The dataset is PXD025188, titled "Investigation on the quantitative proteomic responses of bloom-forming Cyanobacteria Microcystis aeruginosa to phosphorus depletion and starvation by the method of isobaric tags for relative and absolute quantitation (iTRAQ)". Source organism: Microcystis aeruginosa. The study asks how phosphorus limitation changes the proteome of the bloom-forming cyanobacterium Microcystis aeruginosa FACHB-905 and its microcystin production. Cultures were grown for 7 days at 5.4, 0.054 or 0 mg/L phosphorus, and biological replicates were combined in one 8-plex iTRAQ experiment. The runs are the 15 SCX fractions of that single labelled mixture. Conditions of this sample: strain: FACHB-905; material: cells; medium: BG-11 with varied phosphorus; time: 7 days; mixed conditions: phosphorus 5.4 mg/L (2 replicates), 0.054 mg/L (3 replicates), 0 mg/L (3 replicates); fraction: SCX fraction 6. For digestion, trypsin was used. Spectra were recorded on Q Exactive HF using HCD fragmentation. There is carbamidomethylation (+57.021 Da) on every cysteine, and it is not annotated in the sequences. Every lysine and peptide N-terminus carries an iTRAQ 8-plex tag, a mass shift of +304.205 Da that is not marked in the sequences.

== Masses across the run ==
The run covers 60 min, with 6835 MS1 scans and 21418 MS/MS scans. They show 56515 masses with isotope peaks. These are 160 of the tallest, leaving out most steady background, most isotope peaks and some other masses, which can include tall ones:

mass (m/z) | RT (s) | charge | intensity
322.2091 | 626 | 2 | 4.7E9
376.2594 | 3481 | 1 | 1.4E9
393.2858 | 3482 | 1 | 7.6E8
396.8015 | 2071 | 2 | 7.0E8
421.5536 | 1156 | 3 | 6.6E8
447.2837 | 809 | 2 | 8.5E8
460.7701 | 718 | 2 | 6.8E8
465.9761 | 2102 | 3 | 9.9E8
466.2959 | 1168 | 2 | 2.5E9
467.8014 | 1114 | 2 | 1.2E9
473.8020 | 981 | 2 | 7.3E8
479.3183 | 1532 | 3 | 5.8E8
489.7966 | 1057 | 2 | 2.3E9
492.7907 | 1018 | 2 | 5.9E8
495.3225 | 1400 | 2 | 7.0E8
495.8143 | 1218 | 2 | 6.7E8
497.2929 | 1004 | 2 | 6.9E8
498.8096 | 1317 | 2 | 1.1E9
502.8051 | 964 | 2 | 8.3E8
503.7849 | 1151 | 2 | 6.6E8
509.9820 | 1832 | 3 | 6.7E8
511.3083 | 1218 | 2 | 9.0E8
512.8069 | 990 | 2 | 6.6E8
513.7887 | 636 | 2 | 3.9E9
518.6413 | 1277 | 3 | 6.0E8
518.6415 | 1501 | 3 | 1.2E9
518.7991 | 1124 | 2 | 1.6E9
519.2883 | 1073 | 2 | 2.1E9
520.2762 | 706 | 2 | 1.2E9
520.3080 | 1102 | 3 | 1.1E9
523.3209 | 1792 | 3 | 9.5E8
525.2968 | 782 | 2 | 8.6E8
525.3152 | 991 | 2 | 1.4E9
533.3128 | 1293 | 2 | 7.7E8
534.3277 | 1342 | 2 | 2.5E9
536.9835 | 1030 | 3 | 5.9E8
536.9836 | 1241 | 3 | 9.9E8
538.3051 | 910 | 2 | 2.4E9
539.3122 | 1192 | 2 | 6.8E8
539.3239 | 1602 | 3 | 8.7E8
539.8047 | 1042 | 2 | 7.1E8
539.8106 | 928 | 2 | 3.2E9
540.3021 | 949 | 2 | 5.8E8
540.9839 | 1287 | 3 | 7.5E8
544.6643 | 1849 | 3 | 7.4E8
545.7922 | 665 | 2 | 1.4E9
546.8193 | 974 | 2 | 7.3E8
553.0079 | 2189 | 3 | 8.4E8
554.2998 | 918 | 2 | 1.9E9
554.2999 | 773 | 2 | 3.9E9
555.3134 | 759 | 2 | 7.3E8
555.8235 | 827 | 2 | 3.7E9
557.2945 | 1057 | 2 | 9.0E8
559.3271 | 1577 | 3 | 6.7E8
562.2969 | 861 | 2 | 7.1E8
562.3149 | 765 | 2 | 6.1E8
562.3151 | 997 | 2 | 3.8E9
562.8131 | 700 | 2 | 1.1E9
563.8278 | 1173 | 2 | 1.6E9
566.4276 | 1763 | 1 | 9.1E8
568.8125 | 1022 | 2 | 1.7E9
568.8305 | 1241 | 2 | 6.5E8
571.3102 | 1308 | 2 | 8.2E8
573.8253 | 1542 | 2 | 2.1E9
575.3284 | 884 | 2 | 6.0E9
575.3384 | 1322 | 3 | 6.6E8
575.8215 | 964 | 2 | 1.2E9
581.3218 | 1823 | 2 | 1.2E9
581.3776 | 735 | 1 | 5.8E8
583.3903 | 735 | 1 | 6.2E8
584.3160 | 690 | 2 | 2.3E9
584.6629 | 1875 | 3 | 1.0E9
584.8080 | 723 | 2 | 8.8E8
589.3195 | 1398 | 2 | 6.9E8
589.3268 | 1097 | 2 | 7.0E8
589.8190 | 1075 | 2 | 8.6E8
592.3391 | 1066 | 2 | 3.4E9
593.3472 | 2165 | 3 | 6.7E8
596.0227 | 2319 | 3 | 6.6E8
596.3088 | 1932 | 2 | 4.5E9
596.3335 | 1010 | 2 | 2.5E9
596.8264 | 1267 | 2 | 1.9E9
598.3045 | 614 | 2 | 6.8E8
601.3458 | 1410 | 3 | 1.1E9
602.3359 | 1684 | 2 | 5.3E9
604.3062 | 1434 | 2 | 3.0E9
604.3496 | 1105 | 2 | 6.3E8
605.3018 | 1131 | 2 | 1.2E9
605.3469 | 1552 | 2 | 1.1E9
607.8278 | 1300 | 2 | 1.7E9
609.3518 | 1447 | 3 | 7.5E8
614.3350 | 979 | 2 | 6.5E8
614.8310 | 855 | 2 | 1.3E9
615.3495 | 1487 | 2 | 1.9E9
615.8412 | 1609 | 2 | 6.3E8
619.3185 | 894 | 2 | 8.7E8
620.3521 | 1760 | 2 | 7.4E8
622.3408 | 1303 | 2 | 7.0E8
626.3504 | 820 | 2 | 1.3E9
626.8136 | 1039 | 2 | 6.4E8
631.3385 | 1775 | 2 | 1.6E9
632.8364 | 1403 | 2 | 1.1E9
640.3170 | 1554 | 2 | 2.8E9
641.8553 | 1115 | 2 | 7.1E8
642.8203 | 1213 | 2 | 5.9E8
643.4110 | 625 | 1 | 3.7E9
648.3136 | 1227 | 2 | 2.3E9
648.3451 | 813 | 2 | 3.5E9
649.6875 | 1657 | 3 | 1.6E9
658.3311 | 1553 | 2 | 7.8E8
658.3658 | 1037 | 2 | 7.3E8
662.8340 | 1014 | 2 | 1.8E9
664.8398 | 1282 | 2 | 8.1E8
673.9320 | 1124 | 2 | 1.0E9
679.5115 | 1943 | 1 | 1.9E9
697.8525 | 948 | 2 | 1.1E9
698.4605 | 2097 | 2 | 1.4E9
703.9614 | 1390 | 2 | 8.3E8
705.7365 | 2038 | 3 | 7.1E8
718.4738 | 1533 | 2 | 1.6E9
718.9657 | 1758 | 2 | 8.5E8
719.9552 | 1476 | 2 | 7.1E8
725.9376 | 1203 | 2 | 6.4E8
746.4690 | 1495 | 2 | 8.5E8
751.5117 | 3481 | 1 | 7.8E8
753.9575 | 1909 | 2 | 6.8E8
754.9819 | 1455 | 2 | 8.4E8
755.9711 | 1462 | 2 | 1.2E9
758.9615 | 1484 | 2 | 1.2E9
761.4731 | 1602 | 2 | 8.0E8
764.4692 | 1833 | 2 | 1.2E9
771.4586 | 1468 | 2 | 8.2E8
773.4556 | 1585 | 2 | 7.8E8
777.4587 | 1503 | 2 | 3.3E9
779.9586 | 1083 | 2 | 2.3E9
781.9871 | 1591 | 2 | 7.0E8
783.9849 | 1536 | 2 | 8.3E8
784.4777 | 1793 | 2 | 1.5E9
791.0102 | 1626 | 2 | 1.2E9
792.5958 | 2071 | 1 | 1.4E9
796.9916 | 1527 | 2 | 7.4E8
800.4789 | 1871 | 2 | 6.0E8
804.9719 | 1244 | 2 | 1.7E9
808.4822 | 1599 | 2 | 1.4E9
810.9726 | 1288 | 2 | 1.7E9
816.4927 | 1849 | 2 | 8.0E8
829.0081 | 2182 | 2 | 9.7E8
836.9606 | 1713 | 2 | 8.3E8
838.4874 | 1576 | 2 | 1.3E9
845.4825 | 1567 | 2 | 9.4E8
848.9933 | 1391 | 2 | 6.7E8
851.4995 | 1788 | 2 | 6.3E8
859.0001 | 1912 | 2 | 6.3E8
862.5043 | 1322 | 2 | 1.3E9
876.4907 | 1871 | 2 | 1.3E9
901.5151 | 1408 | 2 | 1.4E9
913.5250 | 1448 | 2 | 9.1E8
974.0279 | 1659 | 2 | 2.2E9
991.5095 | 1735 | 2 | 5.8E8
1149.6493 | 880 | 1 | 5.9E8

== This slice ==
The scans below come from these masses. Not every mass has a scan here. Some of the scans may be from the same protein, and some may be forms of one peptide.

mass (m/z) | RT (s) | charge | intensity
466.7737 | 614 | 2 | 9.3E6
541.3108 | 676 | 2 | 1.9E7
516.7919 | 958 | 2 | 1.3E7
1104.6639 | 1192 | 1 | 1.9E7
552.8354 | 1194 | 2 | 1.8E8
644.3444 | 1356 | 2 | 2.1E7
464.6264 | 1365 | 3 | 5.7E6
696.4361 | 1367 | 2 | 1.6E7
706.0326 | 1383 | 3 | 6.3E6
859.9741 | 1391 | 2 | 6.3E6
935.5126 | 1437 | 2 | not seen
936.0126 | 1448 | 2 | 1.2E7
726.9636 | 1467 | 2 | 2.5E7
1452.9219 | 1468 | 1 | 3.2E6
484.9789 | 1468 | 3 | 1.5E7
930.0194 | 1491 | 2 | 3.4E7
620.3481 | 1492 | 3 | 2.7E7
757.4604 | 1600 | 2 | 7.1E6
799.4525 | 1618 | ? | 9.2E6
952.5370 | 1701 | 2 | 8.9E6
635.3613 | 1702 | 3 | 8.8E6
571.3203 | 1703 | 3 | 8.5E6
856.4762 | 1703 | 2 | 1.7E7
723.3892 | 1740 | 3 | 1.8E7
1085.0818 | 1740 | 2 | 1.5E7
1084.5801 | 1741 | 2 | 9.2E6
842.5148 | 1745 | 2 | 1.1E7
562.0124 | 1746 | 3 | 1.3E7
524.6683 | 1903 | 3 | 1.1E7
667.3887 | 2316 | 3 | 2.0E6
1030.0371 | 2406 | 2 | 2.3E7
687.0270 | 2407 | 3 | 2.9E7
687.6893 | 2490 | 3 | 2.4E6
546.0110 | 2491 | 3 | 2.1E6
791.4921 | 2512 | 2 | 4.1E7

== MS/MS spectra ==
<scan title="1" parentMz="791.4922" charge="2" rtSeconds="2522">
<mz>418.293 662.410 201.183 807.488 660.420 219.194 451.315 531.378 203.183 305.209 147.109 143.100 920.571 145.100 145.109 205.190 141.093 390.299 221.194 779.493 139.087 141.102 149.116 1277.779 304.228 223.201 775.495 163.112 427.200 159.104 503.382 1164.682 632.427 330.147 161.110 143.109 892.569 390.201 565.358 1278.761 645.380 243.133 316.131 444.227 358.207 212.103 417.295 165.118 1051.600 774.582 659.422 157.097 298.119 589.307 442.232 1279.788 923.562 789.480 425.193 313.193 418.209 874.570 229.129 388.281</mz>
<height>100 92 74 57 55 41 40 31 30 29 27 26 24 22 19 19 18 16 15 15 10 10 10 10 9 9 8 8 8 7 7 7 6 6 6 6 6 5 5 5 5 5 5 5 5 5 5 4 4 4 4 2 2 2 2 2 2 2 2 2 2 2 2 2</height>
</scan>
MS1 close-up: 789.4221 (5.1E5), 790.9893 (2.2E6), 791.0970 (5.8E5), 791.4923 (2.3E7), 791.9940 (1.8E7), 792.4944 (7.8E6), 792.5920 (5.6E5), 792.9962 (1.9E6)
Explained peaks:
int(PN) 212.103
int(LE) 243.133
whole tag 305.209
int(FIP) 358.207
int(LEF) 390.201
a1 390.299
b1 418.293
y1 451.315
a2 503.382
b2 531.378
y2 565.358
a3 632.427
y3-NH3 645.380
b3 660.420
y3 662.410
y4 775.495
a4 779.493
b4-H2O 789.480
b4 807.488
b5 920.571
y6 1051.600
y7 1164.682
Potential peptides: {"LLEFIPNK": "95%"}
Protein: Putative methyltransferase (MAE_59960, B0JJW4)

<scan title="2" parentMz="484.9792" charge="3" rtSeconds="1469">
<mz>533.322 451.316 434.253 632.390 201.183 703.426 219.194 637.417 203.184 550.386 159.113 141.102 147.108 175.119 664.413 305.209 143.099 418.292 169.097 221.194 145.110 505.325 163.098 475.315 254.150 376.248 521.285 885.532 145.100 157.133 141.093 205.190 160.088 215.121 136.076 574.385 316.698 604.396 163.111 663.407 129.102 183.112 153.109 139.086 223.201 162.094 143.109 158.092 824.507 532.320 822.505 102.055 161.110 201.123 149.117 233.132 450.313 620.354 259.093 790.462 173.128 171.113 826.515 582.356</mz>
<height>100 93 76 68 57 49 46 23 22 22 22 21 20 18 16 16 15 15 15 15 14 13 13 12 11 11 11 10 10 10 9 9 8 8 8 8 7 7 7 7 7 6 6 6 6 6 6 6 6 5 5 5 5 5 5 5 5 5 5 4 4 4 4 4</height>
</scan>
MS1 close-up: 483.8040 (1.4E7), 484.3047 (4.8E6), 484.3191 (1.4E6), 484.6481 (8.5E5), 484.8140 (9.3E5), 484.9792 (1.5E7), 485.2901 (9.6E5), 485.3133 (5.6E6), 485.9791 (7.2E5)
Explained peaks:
E immonium 102.055
int(VA) 171.113
int(LS-CO) 173.128
int(LS-H2O) 183.112
int(LS) 201.123
whole tag 305.209
b1 434.253
y1 451.316
a2 505.325
b2 533.322
y2 550.386
a3 604.396
b3 632.390
y3 637.417
b4 703.426
b6-H2O 885.532
Potential peptides: {"EVVALSVK": "99%"}
Protein: Uncharacterized protein (MAE_41320, B0JR85)

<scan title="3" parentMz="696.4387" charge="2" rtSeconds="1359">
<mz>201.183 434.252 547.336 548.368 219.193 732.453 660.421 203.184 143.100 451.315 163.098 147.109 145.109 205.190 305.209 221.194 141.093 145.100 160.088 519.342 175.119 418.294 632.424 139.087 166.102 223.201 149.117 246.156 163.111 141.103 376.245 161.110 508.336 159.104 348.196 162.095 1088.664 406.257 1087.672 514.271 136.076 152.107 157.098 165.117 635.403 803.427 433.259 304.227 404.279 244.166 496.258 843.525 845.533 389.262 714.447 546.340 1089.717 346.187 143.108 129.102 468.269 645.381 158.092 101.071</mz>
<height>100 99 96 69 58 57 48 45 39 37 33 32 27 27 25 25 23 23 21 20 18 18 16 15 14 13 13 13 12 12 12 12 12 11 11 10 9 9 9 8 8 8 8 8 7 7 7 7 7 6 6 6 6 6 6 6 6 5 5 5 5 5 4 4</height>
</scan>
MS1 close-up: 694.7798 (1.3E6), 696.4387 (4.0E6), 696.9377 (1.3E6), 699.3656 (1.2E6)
Explained peaks:
whole tag 305.209
a1 406.257
b1 434.252
y1 451.315
a2 519.342
b2 547.336
y2 548.368
a3 632.424
y3 635.403
b3 660.421
y4-H2O 714.447
y4 732.453
y5 845.533
Potential peptides: {"ELIPSPK": "90%"}
Protein: 2,3-bisphosphoglycerate-independent phosphoglycerate mutase (gpmI, B0JLN5)

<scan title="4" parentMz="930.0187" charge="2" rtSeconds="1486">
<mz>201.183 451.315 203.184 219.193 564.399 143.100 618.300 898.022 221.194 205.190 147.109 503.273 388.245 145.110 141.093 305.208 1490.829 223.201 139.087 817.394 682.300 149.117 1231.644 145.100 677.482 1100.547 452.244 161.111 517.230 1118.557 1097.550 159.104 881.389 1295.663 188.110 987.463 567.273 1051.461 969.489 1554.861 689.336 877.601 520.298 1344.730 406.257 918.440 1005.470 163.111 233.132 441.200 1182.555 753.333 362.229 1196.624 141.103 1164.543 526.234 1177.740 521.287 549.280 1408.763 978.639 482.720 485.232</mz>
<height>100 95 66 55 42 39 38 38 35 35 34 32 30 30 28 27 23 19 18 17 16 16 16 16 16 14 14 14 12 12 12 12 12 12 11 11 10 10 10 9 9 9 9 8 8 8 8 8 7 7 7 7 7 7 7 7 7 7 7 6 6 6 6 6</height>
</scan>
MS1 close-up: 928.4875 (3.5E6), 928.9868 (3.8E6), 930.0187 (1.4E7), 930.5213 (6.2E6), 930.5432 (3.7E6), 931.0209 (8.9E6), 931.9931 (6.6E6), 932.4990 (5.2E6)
Explained peaks:
whole tag 305.208
y1 451.315
b1 452.244
b2-CH4SO 503.273
y2 564.399
b2 567.273
b3-CH4SO 618.300
y3 677.482
b3 682.300
b4-CH4SO 689.336
b4 753.333
b5-CH4SO 817.394
y5 877.601
b5 881.389
precursor-CH4SO^2 898.022
b6-CH4SO 918.440
y6 978.639
b7-CH4SO 1005.470
b7-H2O 1051.461
b8-CH4SO 1118.557
b8-H2O 1164.543
y8 1177.740
b8 1182.555
b9-CH4SO 1231.644
b10-CH4SO 1344.730
Potential peptides: {"M(ox)DDAQTSLLLK": "99%"}
Protein: YlqD protein (MAE_58860, B0JJ00)

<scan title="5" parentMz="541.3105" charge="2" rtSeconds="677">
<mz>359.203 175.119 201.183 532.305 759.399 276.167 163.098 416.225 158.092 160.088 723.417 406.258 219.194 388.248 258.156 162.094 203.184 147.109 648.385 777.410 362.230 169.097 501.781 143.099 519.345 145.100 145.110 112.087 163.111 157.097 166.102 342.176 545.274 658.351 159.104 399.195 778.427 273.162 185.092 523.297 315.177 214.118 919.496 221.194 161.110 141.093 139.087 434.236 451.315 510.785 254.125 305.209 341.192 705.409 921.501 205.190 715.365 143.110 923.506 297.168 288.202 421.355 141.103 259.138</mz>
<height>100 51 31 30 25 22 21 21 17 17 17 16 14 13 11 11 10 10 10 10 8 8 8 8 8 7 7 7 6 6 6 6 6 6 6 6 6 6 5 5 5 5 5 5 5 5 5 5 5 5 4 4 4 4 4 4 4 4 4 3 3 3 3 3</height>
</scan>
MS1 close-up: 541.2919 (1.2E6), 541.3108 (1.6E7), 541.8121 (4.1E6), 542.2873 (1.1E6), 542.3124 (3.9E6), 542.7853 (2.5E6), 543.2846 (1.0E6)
Explained peaks:
R-NH3 immonium 112.087
y1-NH3 158.092
y1 175.119
y2-H2O 258.156
y2-NH3 259.138
y2 276.167
y3-H2O 359.203
b1 406.258
y4-H2O 416.225
y4 434.236
b2 519.345
precursor-H2O^2 532.305
b3 648.385
y6-H2O 658.351
b4 705.409
Potential peptides: {"TLEGTTR": "80%"}
Protein: Large ribosomal subunit protein bL34 (rpmH, B0JN63), if the peptide is right

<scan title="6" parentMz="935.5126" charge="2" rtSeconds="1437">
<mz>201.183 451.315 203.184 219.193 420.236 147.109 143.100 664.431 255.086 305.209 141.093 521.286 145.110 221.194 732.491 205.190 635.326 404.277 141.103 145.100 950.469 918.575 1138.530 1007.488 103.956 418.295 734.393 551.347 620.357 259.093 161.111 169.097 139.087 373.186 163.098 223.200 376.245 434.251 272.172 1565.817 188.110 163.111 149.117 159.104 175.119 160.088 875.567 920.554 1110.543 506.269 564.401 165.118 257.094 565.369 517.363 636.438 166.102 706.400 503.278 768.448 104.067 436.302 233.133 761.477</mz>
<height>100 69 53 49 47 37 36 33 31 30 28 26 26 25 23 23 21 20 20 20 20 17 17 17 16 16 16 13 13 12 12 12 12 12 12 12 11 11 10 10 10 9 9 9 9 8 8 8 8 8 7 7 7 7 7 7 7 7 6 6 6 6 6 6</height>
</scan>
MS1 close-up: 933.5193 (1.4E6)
Explained peaks:
whole tag 305.209
b1 420.236
y1 451.315
b2-H2O 503.278
b2 521.286
y2 564.401
b3 635.326
a4 706.400
y4 732.491
b4 734.393
y6 920.554
b6 950.469
b7 1007.488
b8 1138.530
Potential peptides: {"DTNVTDGMPAIK": "99%"}
Protein: 2,3-bisphosphoglycerate-independent phosphoglycerate mutase (gpmI, B0JLN5)

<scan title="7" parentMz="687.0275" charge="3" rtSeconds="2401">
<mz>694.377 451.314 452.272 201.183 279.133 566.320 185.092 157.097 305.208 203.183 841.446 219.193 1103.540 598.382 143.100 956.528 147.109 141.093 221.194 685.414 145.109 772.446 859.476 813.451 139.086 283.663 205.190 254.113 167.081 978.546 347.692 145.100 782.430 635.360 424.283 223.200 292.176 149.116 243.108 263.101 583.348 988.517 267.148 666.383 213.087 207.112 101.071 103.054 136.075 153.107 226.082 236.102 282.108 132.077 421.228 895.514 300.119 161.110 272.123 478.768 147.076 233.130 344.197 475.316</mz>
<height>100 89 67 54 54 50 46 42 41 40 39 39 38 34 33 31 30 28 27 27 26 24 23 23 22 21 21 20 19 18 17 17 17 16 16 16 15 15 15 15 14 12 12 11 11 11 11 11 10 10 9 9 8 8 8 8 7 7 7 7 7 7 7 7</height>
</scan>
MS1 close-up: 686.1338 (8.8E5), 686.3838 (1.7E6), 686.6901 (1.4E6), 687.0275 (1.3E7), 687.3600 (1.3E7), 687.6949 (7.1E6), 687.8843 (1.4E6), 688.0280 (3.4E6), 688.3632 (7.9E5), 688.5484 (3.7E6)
Explained peaks:
Q immonium 101.071
int(PSS-H2O) 254.113
int(PSS) 272.123
int(DPS-H2O) 282.108
int(DPS) 300.119
whole tag 305.208
a1 424.283
y1 451.314
y6^2 478.768
b2 566.320
y2 598.382
a3 666.383
y3 685.414
b3 694.377
y4 772.446
a4 813.451
b4 841.446
y5 859.476
y6 956.528
b5 988.517
b6 1103.540
Potential peptides: {"FNQFFDPSSSFK": "99%"}
Protein: DUF3153 domain-containing protein (MAE_23870, B0JH57)

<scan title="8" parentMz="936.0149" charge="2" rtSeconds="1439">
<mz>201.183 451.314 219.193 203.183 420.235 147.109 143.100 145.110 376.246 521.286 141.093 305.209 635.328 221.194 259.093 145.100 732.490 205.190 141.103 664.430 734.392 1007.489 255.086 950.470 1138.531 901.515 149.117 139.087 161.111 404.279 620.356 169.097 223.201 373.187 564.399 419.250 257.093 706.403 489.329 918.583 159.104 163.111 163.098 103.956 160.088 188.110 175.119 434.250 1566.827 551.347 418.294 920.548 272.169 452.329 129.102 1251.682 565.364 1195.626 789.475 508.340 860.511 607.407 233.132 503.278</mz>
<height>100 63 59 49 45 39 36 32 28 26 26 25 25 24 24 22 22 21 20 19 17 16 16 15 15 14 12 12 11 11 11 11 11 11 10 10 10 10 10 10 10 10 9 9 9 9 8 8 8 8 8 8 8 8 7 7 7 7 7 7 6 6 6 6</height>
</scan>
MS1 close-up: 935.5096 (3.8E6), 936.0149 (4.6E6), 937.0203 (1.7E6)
Explained peaks:
whole tag 305.209
b1 420.235
y1 451.314
b2-H2O 503.278
b2 521.286
y2 564.399
b3 635.328
a4 706.403
y4 732.490
b4 734.392
y6 920.548
b6 950.470
b7 1007.489
b8 1138.531
Potential peptides: {"DTNVTDGMPAIK as its M+1 isotope": "99%"}
Protein: 2,3-bisphosphoglycerate-independent phosphoglycerate mutase (gpmI, B0JLN5)

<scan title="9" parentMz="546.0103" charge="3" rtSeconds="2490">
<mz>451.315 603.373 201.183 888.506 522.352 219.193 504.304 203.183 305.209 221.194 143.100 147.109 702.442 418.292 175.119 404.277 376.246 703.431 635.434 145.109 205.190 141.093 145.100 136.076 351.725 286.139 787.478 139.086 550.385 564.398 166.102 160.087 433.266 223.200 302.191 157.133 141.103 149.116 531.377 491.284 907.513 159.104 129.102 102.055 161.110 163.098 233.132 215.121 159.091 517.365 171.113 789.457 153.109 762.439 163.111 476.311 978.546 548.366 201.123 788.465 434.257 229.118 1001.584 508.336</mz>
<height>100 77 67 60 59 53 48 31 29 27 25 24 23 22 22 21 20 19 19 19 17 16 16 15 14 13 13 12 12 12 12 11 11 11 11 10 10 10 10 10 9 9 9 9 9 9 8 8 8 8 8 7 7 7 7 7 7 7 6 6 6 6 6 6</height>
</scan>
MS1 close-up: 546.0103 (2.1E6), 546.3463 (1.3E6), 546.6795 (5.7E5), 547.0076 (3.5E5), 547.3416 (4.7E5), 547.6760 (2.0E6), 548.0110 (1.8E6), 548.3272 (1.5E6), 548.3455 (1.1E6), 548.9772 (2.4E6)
Explained peaks:
int(VAD) 286.139
whole tag 305.209
b1 376.246
b2 433.266
y1 451.315
a3 476.311
b3 504.304
y2 522.352
b4 603.373
y3 635.434
b5 702.442
b7 888.506
b8 1001.584
Potential peptides: {"AGAVVADLLAK": "99%"}
Protein: Glutamate dehydrogenase (gdhA, B0JQI9)

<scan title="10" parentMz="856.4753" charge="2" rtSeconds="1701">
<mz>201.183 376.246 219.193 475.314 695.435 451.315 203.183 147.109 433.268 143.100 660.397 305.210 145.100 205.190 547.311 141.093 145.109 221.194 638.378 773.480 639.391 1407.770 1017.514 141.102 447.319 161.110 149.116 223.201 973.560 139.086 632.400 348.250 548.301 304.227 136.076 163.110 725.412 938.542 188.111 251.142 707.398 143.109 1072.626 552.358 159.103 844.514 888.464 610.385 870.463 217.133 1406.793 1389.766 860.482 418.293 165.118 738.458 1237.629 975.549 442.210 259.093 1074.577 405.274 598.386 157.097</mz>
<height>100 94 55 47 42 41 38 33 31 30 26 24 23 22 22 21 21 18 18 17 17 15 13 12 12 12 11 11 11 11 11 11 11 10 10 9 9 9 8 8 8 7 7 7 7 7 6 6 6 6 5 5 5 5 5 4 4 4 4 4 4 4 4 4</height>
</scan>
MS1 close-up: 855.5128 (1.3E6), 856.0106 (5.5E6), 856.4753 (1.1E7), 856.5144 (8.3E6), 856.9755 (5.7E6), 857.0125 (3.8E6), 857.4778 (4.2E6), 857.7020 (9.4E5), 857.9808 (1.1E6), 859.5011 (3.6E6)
Explained peaks:
Y immonium 136.076
whole tag 305.210
a1 348.250
b1 376.246
a2 447.319
y1 451.315
b2 475.314
y2 598.386
a3 610.385
b3 638.378
y3 695.435
b4-H2O 707.398
b4 725.412
a5 860.482
b5-H2O 870.463
b5 888.464
b6 1017.514
y6 1074.577
y7 1237.629
Potential peptides: {"AVYSYEPFK": "99%"}
Protein: FkbM family methyltransferase (MAE_62430, B0JL66)

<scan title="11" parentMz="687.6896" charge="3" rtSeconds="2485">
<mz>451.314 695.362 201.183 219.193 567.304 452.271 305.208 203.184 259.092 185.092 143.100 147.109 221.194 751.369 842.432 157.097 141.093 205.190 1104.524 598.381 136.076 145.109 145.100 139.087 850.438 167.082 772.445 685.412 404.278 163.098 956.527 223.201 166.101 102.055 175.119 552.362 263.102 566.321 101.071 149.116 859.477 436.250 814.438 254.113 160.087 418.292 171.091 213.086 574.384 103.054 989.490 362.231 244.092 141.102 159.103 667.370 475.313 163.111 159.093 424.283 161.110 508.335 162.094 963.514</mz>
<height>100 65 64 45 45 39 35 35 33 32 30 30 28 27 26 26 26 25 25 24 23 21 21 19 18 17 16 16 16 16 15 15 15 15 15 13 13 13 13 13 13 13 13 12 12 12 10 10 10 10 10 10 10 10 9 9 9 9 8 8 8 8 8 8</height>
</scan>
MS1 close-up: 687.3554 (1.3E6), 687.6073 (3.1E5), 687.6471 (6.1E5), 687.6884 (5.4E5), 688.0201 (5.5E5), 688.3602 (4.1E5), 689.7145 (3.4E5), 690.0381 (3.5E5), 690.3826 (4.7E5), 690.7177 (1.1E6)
Explained peaks:
Q immonium 101.071
whole tag 305.208
a1 424.283
y1 451.314
b2 567.304
y2 598.381
a3 667.370
y3 685.412
b3 695.362
y4 772.445
a4 814.438
b4 842.432
y5 859.477
y6 956.527
b5 989.490
b6 1104.524
Potential peptides: {"FN(deam)QFFDPSSSFK as its M+1 isotope": "80%", "FNQ(deam)FFDPSSSFK as its M+1 isotope": "10%"}
Protein: DUF3153 domain-containing protein (MAE_23870, B0JH57)

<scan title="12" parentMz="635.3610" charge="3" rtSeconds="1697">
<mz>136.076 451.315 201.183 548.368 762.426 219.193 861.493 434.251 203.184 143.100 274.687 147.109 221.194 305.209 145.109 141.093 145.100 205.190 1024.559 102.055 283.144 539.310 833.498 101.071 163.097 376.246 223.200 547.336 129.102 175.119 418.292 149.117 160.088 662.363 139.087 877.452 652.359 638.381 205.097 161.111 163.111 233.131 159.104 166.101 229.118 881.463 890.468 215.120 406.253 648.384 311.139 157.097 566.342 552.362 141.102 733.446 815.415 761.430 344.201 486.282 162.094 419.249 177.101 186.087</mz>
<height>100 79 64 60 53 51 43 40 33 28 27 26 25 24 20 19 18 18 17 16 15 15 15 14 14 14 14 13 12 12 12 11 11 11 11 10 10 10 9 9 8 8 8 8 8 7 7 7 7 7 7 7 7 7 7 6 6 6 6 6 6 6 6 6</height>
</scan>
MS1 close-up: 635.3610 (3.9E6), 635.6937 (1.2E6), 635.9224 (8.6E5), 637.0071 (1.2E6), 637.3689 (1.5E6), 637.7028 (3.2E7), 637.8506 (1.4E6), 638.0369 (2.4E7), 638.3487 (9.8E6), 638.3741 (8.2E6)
Explained peaks:
Q immonium 101.071
E immonium 102.055
Y immonium 136.076
y2^2 274.687
whole tag 305.209
b1 434.251
y1 451.315
b2 547.336
y2 548.368
b3 648.384
y4 733.446
b5 762.426
a6 833.498
b6 861.493
b7 1024.559
Potential peptides: {"ELTGGVYFGQPK": "99%"}
Protein: 3-isopropylmalate dehydrogenase (leuB, B0JFP8)

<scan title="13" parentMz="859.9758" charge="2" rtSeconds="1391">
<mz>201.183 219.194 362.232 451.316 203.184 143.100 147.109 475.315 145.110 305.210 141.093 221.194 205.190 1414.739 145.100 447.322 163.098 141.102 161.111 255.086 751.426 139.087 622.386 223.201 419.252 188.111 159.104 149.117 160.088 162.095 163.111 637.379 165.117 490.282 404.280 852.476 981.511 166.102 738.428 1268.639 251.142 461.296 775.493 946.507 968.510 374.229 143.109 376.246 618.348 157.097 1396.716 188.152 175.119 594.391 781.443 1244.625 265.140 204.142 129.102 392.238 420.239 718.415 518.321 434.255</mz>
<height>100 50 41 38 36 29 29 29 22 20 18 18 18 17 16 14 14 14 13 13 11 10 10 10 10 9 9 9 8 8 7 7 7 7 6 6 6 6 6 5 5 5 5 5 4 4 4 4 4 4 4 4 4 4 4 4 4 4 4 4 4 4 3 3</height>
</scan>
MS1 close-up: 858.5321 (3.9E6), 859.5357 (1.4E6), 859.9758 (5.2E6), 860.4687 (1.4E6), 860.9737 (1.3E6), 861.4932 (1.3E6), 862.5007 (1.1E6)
Explained peaks:
whole tag 305.210
b1 362.232
a2 447.322
y1 451.316
b2 475.315
a3 594.391
b3 622.386
y3 637.379
y4 738.428
b4 751.426
b5 852.476
y6 968.510
b6 981.511
y8 1244.625
b9 1268.639
Potential peptides: {"GIFETETGEK": "99%"}
Protein: 3-isopropylmalate dehydrogenase (leuB, B0JFP8)

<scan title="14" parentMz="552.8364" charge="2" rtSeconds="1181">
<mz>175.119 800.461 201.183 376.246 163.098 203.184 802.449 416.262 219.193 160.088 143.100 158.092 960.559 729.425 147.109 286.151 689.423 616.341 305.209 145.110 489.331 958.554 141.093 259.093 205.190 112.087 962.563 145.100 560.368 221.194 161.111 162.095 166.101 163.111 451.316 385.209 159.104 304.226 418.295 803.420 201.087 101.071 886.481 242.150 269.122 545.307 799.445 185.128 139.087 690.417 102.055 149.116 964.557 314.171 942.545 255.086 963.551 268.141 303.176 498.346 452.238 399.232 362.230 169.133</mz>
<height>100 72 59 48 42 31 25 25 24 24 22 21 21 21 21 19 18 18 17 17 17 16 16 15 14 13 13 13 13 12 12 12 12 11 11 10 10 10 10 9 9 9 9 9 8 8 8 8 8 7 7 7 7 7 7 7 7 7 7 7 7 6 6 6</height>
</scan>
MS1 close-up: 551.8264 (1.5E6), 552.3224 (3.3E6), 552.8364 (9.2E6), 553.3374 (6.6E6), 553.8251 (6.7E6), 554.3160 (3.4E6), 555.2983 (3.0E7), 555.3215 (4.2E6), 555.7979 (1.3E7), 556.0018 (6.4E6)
Explained peaks:
Q immonium 101.071
E immonium 102.055
R-NH3 immonium 112.087
y1-NH3 158.092
y1 175.119
y2-NH3 286.151
y2 303.176
int(IAE) 314.171
b1 376.246
y3-NH3 399.232
y3 416.262
b2 489.331
y4 545.307
b3 560.368
y5 616.341
b4 689.423
y6 729.425
Potential peptides: {"AIAEIQR": "90%", "ALAELQR": "10%"}
Protein: YlqD protein (MAE_58860, B0JJ00)

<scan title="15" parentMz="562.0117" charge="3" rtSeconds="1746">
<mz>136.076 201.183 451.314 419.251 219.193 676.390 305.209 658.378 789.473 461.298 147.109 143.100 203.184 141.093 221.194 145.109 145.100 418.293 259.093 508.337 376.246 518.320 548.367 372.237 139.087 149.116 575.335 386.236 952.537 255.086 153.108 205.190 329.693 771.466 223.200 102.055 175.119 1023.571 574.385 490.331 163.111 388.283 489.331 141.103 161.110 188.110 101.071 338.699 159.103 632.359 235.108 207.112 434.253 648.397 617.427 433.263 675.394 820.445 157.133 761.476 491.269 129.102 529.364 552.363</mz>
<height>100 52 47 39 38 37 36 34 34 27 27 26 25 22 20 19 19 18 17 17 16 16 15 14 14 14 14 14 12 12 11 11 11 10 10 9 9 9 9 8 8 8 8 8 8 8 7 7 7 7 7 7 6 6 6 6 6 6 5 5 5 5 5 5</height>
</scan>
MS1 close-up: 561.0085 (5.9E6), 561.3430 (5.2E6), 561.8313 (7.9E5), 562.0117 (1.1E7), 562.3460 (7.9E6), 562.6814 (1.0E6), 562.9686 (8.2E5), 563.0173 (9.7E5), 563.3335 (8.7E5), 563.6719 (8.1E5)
Explained peaks:
Y immonium 136.076
whole tag 305.209
b1 419.251
a2 490.331
b2 518.320
y2 548.367
int(AIK) 617.427
a4 648.397
b4-H2O 658.378
b4 676.390
a5 761.476
b5-H2O 771.466
b5 789.473
b6 952.537
b7 1023.571
Potential peptides: {"NVGTLYAIKP": "99%"}
Protein: FkbM family methyltransferase (MAE_62430, B0JL66)

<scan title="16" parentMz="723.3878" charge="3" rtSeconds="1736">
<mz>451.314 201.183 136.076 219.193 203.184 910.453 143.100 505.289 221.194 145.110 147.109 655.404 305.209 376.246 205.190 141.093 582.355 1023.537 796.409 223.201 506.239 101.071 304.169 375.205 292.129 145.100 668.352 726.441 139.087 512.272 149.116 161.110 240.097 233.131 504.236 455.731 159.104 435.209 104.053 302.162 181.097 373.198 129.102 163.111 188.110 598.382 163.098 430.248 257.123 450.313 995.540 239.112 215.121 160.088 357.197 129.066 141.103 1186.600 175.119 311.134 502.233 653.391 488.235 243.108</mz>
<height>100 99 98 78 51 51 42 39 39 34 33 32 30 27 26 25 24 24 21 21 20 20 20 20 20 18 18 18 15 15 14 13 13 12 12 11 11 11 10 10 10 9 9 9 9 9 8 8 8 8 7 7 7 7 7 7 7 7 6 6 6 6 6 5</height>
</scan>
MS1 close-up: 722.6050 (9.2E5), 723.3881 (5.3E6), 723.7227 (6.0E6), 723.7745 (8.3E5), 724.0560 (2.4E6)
Explained peaks:
Q immonium 101.071
Y immonium 136.076
int(QAG) 257.123
whole tag 305.209
b1 376.246
y1 451.314
b2 505.289
y2 598.382
y3 655.404
b3 668.352
y4 726.441
b4 796.409
b5 910.453
a6 995.540
b6 1023.537
b7 1186.600
Potential peptides: {"AEYQNLYQQAGFK": "99%"}
Protein: Putative methyltransferase (MAE_59960, B0JJW4)

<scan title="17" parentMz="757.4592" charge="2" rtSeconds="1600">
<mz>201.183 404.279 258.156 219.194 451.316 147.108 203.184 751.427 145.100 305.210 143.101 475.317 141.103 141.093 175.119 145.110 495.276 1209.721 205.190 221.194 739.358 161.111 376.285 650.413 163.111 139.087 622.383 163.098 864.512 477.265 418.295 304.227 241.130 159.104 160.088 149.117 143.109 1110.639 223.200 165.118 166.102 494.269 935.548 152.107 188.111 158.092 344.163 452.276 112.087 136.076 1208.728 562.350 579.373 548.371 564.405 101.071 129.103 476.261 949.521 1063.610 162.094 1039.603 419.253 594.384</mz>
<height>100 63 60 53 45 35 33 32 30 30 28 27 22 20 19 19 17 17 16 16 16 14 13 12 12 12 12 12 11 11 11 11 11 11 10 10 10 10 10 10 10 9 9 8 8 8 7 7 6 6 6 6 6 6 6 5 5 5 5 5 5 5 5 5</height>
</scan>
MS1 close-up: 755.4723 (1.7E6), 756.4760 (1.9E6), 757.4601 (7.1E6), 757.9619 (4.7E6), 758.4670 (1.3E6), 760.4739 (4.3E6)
Explained peaks:
Q immonium 101.071
whole tag 305.210
a1 376.285
b1 404.279
y1 451.316
b2 475.317
y2-NH3 562.350
y2 579.373
a3 594.384
b3 622.383
y3 650.413
b4 751.427
b5 864.512
b6 935.548
y6 1039.603
b7 1063.610
y7 1110.639
Potential peptides: {"VAFEIAQK": "99%"}
Protein: 3-isopropylmalate dehydrogenase (leuB, B0JFP8)

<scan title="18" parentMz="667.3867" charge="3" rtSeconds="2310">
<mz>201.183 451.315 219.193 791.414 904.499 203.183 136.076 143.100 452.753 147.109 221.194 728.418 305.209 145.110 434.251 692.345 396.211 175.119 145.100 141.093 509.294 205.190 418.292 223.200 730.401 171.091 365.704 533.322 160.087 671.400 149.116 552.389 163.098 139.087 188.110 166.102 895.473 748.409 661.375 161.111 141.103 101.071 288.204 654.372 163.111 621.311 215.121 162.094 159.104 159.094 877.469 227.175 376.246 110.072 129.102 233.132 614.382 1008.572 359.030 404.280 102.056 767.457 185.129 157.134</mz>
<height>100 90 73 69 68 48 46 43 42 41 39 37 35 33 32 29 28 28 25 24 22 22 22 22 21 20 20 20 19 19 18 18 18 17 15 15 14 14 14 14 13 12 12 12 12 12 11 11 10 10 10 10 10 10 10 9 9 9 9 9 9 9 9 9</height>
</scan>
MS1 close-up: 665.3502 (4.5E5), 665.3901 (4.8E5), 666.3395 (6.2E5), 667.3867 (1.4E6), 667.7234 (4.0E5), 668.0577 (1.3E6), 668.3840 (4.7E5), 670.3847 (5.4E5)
Explained peaks:
Y immonium 136.076
whole tag 305.209
y1 451.315
y2 614.382
b3 621.311
y3-NH3 654.372
y3 671.400
b4 692.345
y4 728.418
b5 791.414
b6 904.499
Potential peptides: {"NSDAVLLAAIGGYK": "90%"}
Protein: 3-isopropylmalate dehydrogenase (leuB, B0JFP8)

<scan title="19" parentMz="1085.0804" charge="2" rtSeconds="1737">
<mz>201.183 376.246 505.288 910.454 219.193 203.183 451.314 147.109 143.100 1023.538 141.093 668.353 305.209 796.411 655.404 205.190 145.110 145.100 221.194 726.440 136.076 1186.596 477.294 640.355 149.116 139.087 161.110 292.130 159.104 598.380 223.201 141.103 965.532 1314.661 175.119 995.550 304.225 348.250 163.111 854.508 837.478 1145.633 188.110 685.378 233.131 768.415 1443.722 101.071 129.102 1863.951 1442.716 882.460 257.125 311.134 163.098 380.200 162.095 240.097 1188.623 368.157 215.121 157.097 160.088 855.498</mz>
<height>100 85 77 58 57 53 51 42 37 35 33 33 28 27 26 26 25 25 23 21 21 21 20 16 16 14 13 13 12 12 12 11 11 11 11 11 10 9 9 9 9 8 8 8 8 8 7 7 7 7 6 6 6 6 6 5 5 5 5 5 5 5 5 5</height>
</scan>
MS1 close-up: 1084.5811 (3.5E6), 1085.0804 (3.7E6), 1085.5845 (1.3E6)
Explained peaks:
Q immonium 101.071
Y immonium 136.076
int(QQ) 257.125
int(YQ) 292.130
whole tag 305.209
a1 348.250
b1 376.246
y1 451.314
a2 477.294
b2 505.288
y2 598.380
a3 640.355
y3 655.404
b3 668.353
y4 726.440
a4 768.415
b4 796.411
y5-NH3 837.478
y5 854.508
a5 882.460
b5 910.454
y6-NH3 965.532
b6 1023.538
y7 1145.633
b7 1186.596
b8 1314.661
b9 1442.716
b9 iso1 1443.722
Potential peptides: {"AEYQNLYQQAGFK as its M+1 isotope": "99%"}
Protein: Putative methyltransferase (MAE_59960, B0JJW4)

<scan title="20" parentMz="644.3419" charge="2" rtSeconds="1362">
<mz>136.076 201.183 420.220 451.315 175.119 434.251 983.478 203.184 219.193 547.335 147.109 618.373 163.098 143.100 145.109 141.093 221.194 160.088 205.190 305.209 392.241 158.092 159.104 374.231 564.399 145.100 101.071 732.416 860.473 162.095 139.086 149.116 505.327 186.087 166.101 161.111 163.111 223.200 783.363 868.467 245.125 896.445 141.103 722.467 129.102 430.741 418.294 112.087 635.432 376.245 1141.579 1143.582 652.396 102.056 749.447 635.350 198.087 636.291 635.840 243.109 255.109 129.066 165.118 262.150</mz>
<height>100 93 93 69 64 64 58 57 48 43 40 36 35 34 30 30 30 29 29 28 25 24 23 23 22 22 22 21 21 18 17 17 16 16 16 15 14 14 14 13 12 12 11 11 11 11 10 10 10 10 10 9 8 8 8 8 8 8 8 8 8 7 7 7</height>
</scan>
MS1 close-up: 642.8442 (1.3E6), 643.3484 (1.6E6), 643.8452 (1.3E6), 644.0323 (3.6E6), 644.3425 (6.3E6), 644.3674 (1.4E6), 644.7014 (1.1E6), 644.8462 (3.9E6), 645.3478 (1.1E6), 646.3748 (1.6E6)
Explained peaks:
R-NH3 immonium 112.087
y1-NH3 158.092
y1 175.119
y2-NH3 245.125
y2 262.150
b1 392.241
y4 420.220
b2 505.327
precursor-NH3^2 635.840
y6 636.291
b3 652.396
y7 783.363
b5 868.467
y8 896.445
Potential peptides: {"SLFTDASSR": "99%"}
Protein: Glutamate dehydrogenase (gdhA, B0JQI9)

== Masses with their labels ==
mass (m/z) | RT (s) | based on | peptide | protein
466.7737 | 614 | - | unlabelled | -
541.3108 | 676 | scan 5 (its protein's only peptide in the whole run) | TLEGTTR (uncertain) | rpmH, if the peptide is right (rests on one peptide)
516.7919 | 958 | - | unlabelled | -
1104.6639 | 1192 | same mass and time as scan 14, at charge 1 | AIAEIQR | YlqD protein (B0JJ00)
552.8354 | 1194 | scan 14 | AIAEIQR | YlqD protein (B0JJ00)
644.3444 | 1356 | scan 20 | SLFTDASSR | gdhA
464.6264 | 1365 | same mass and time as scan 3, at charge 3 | ELIPSPK | gpmI
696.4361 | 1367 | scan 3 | ELIPSPK | gpmI
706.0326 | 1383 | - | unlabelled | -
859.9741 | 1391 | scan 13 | GIFETETGEK | leuB
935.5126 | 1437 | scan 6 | DTNVTDGMPAIK | gpmI
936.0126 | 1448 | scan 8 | DTNVTDGMPAIK as its M+1 isotope | gpmI
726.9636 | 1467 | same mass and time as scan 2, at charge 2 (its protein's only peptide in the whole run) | EVVALSVK | Uncharacterized protein (B0JR85) (rests on one peptide)
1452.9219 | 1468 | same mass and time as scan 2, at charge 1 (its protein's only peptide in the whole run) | EVVALSVK | Uncharacterized protein (B0JR85) (rests on one peptide)
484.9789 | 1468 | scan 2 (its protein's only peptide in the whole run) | EVVALSVK | Uncharacterized protein (B0JR85) (rests on one peptide)
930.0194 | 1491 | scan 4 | M(ox)DDAQTSLLLK | YlqD protein (B0JJ00)
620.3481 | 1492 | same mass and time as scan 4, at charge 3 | M(ox)DDAQTSLLLK | YlqD protein (B0JJ00)
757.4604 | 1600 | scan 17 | VAFEIAQK | leuB
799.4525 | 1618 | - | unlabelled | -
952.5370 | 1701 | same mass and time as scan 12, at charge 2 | ELTGGVYFGQPK | leuB
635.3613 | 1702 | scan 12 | ELTGGVYFGQPK | leuB
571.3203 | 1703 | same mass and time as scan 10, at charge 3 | AVYSYEPFK | FkbM family methyltransferase (B0JL66)
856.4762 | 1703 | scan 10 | AVYSYEPFK | FkbM family methyltransferase (B0JL66)
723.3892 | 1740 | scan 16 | AEYQNLYQQAGFK | Putative methyltransferase (B0JJW4)
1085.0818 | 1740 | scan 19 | AEYQNLYQQAGFK as its M+1 isotope | Putative methyltransferase (B0JJW4)
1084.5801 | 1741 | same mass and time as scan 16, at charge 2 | AEYQNLYQQAGFK | Putative methyltransferase (B0JJW4)
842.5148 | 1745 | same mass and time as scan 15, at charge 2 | NVGTLYAIKP | FkbM family methyltransferase (B0JL66)
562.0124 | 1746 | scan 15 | NVGTLYAIKP | FkbM family methyltransferase (B0JL66)
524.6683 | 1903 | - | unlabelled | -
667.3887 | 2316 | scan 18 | NSDAVLLAAIGGYK | leuB
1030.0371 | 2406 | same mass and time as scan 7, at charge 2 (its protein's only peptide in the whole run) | FNQFFDPSSSFK | DUF3153 domain-containing protein (B0JH57) (rests on one peptide)
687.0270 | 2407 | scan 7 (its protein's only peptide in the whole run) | FNQFFDPSSSFK | DUF3153 domain-containing protein (B0JH57) (rests on one peptide)
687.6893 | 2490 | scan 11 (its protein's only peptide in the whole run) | FN(deam)QFFDPSSSFK as its M+1 isotope (uncertain) | DUF3153 domain-containing protein (B0JH57) (rests on one peptide)
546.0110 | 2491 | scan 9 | AGAVVADLLAK | gdhA
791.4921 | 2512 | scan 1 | LLEFIPNK | Putative methyltransferase (B0JJW4)

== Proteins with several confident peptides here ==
- Scans 1, 16 and 19: 2 peptides of Putative methyltransferase (MAE_59960, B0JJW4). These scans cover residues 52-59 and 183-195 of its 262 residues.
- Scans 3, 6 and 8: 2 peptides of 2,3-bisphosphoglycerate-independent phosphoglycerate mutase (gpmI, B0JLN5). These scans cover residues 157-168 and 353-359 of its 532 residues.
- Scans 4 and 14: 2 peptides of YlqD protein (MAE_58860, B0JJ00). These scans cover residues 1-11 and 53-59 of its 149 residues.
- Scans 9 and 20: 2 peptides of Glutamate dehydrogenase (gdhA, B0JQI9). These scans cover residues 4-12 and 220-230 of its 431 residues.
- Scans 10 and 15: 2 peptides of FkbM family methyltransferase (MAE_62430, B0JL66). These scans cover residues 156-164 and 314-323 of its 323 residues.
- Scans 12, 13, 17 and 18: 4 peptides of 3-isopropylmalate dehydrogenase (leuB, B0JFP8). These scans cover residues 67-80, 137-158 and 177-184 of its 361 residues.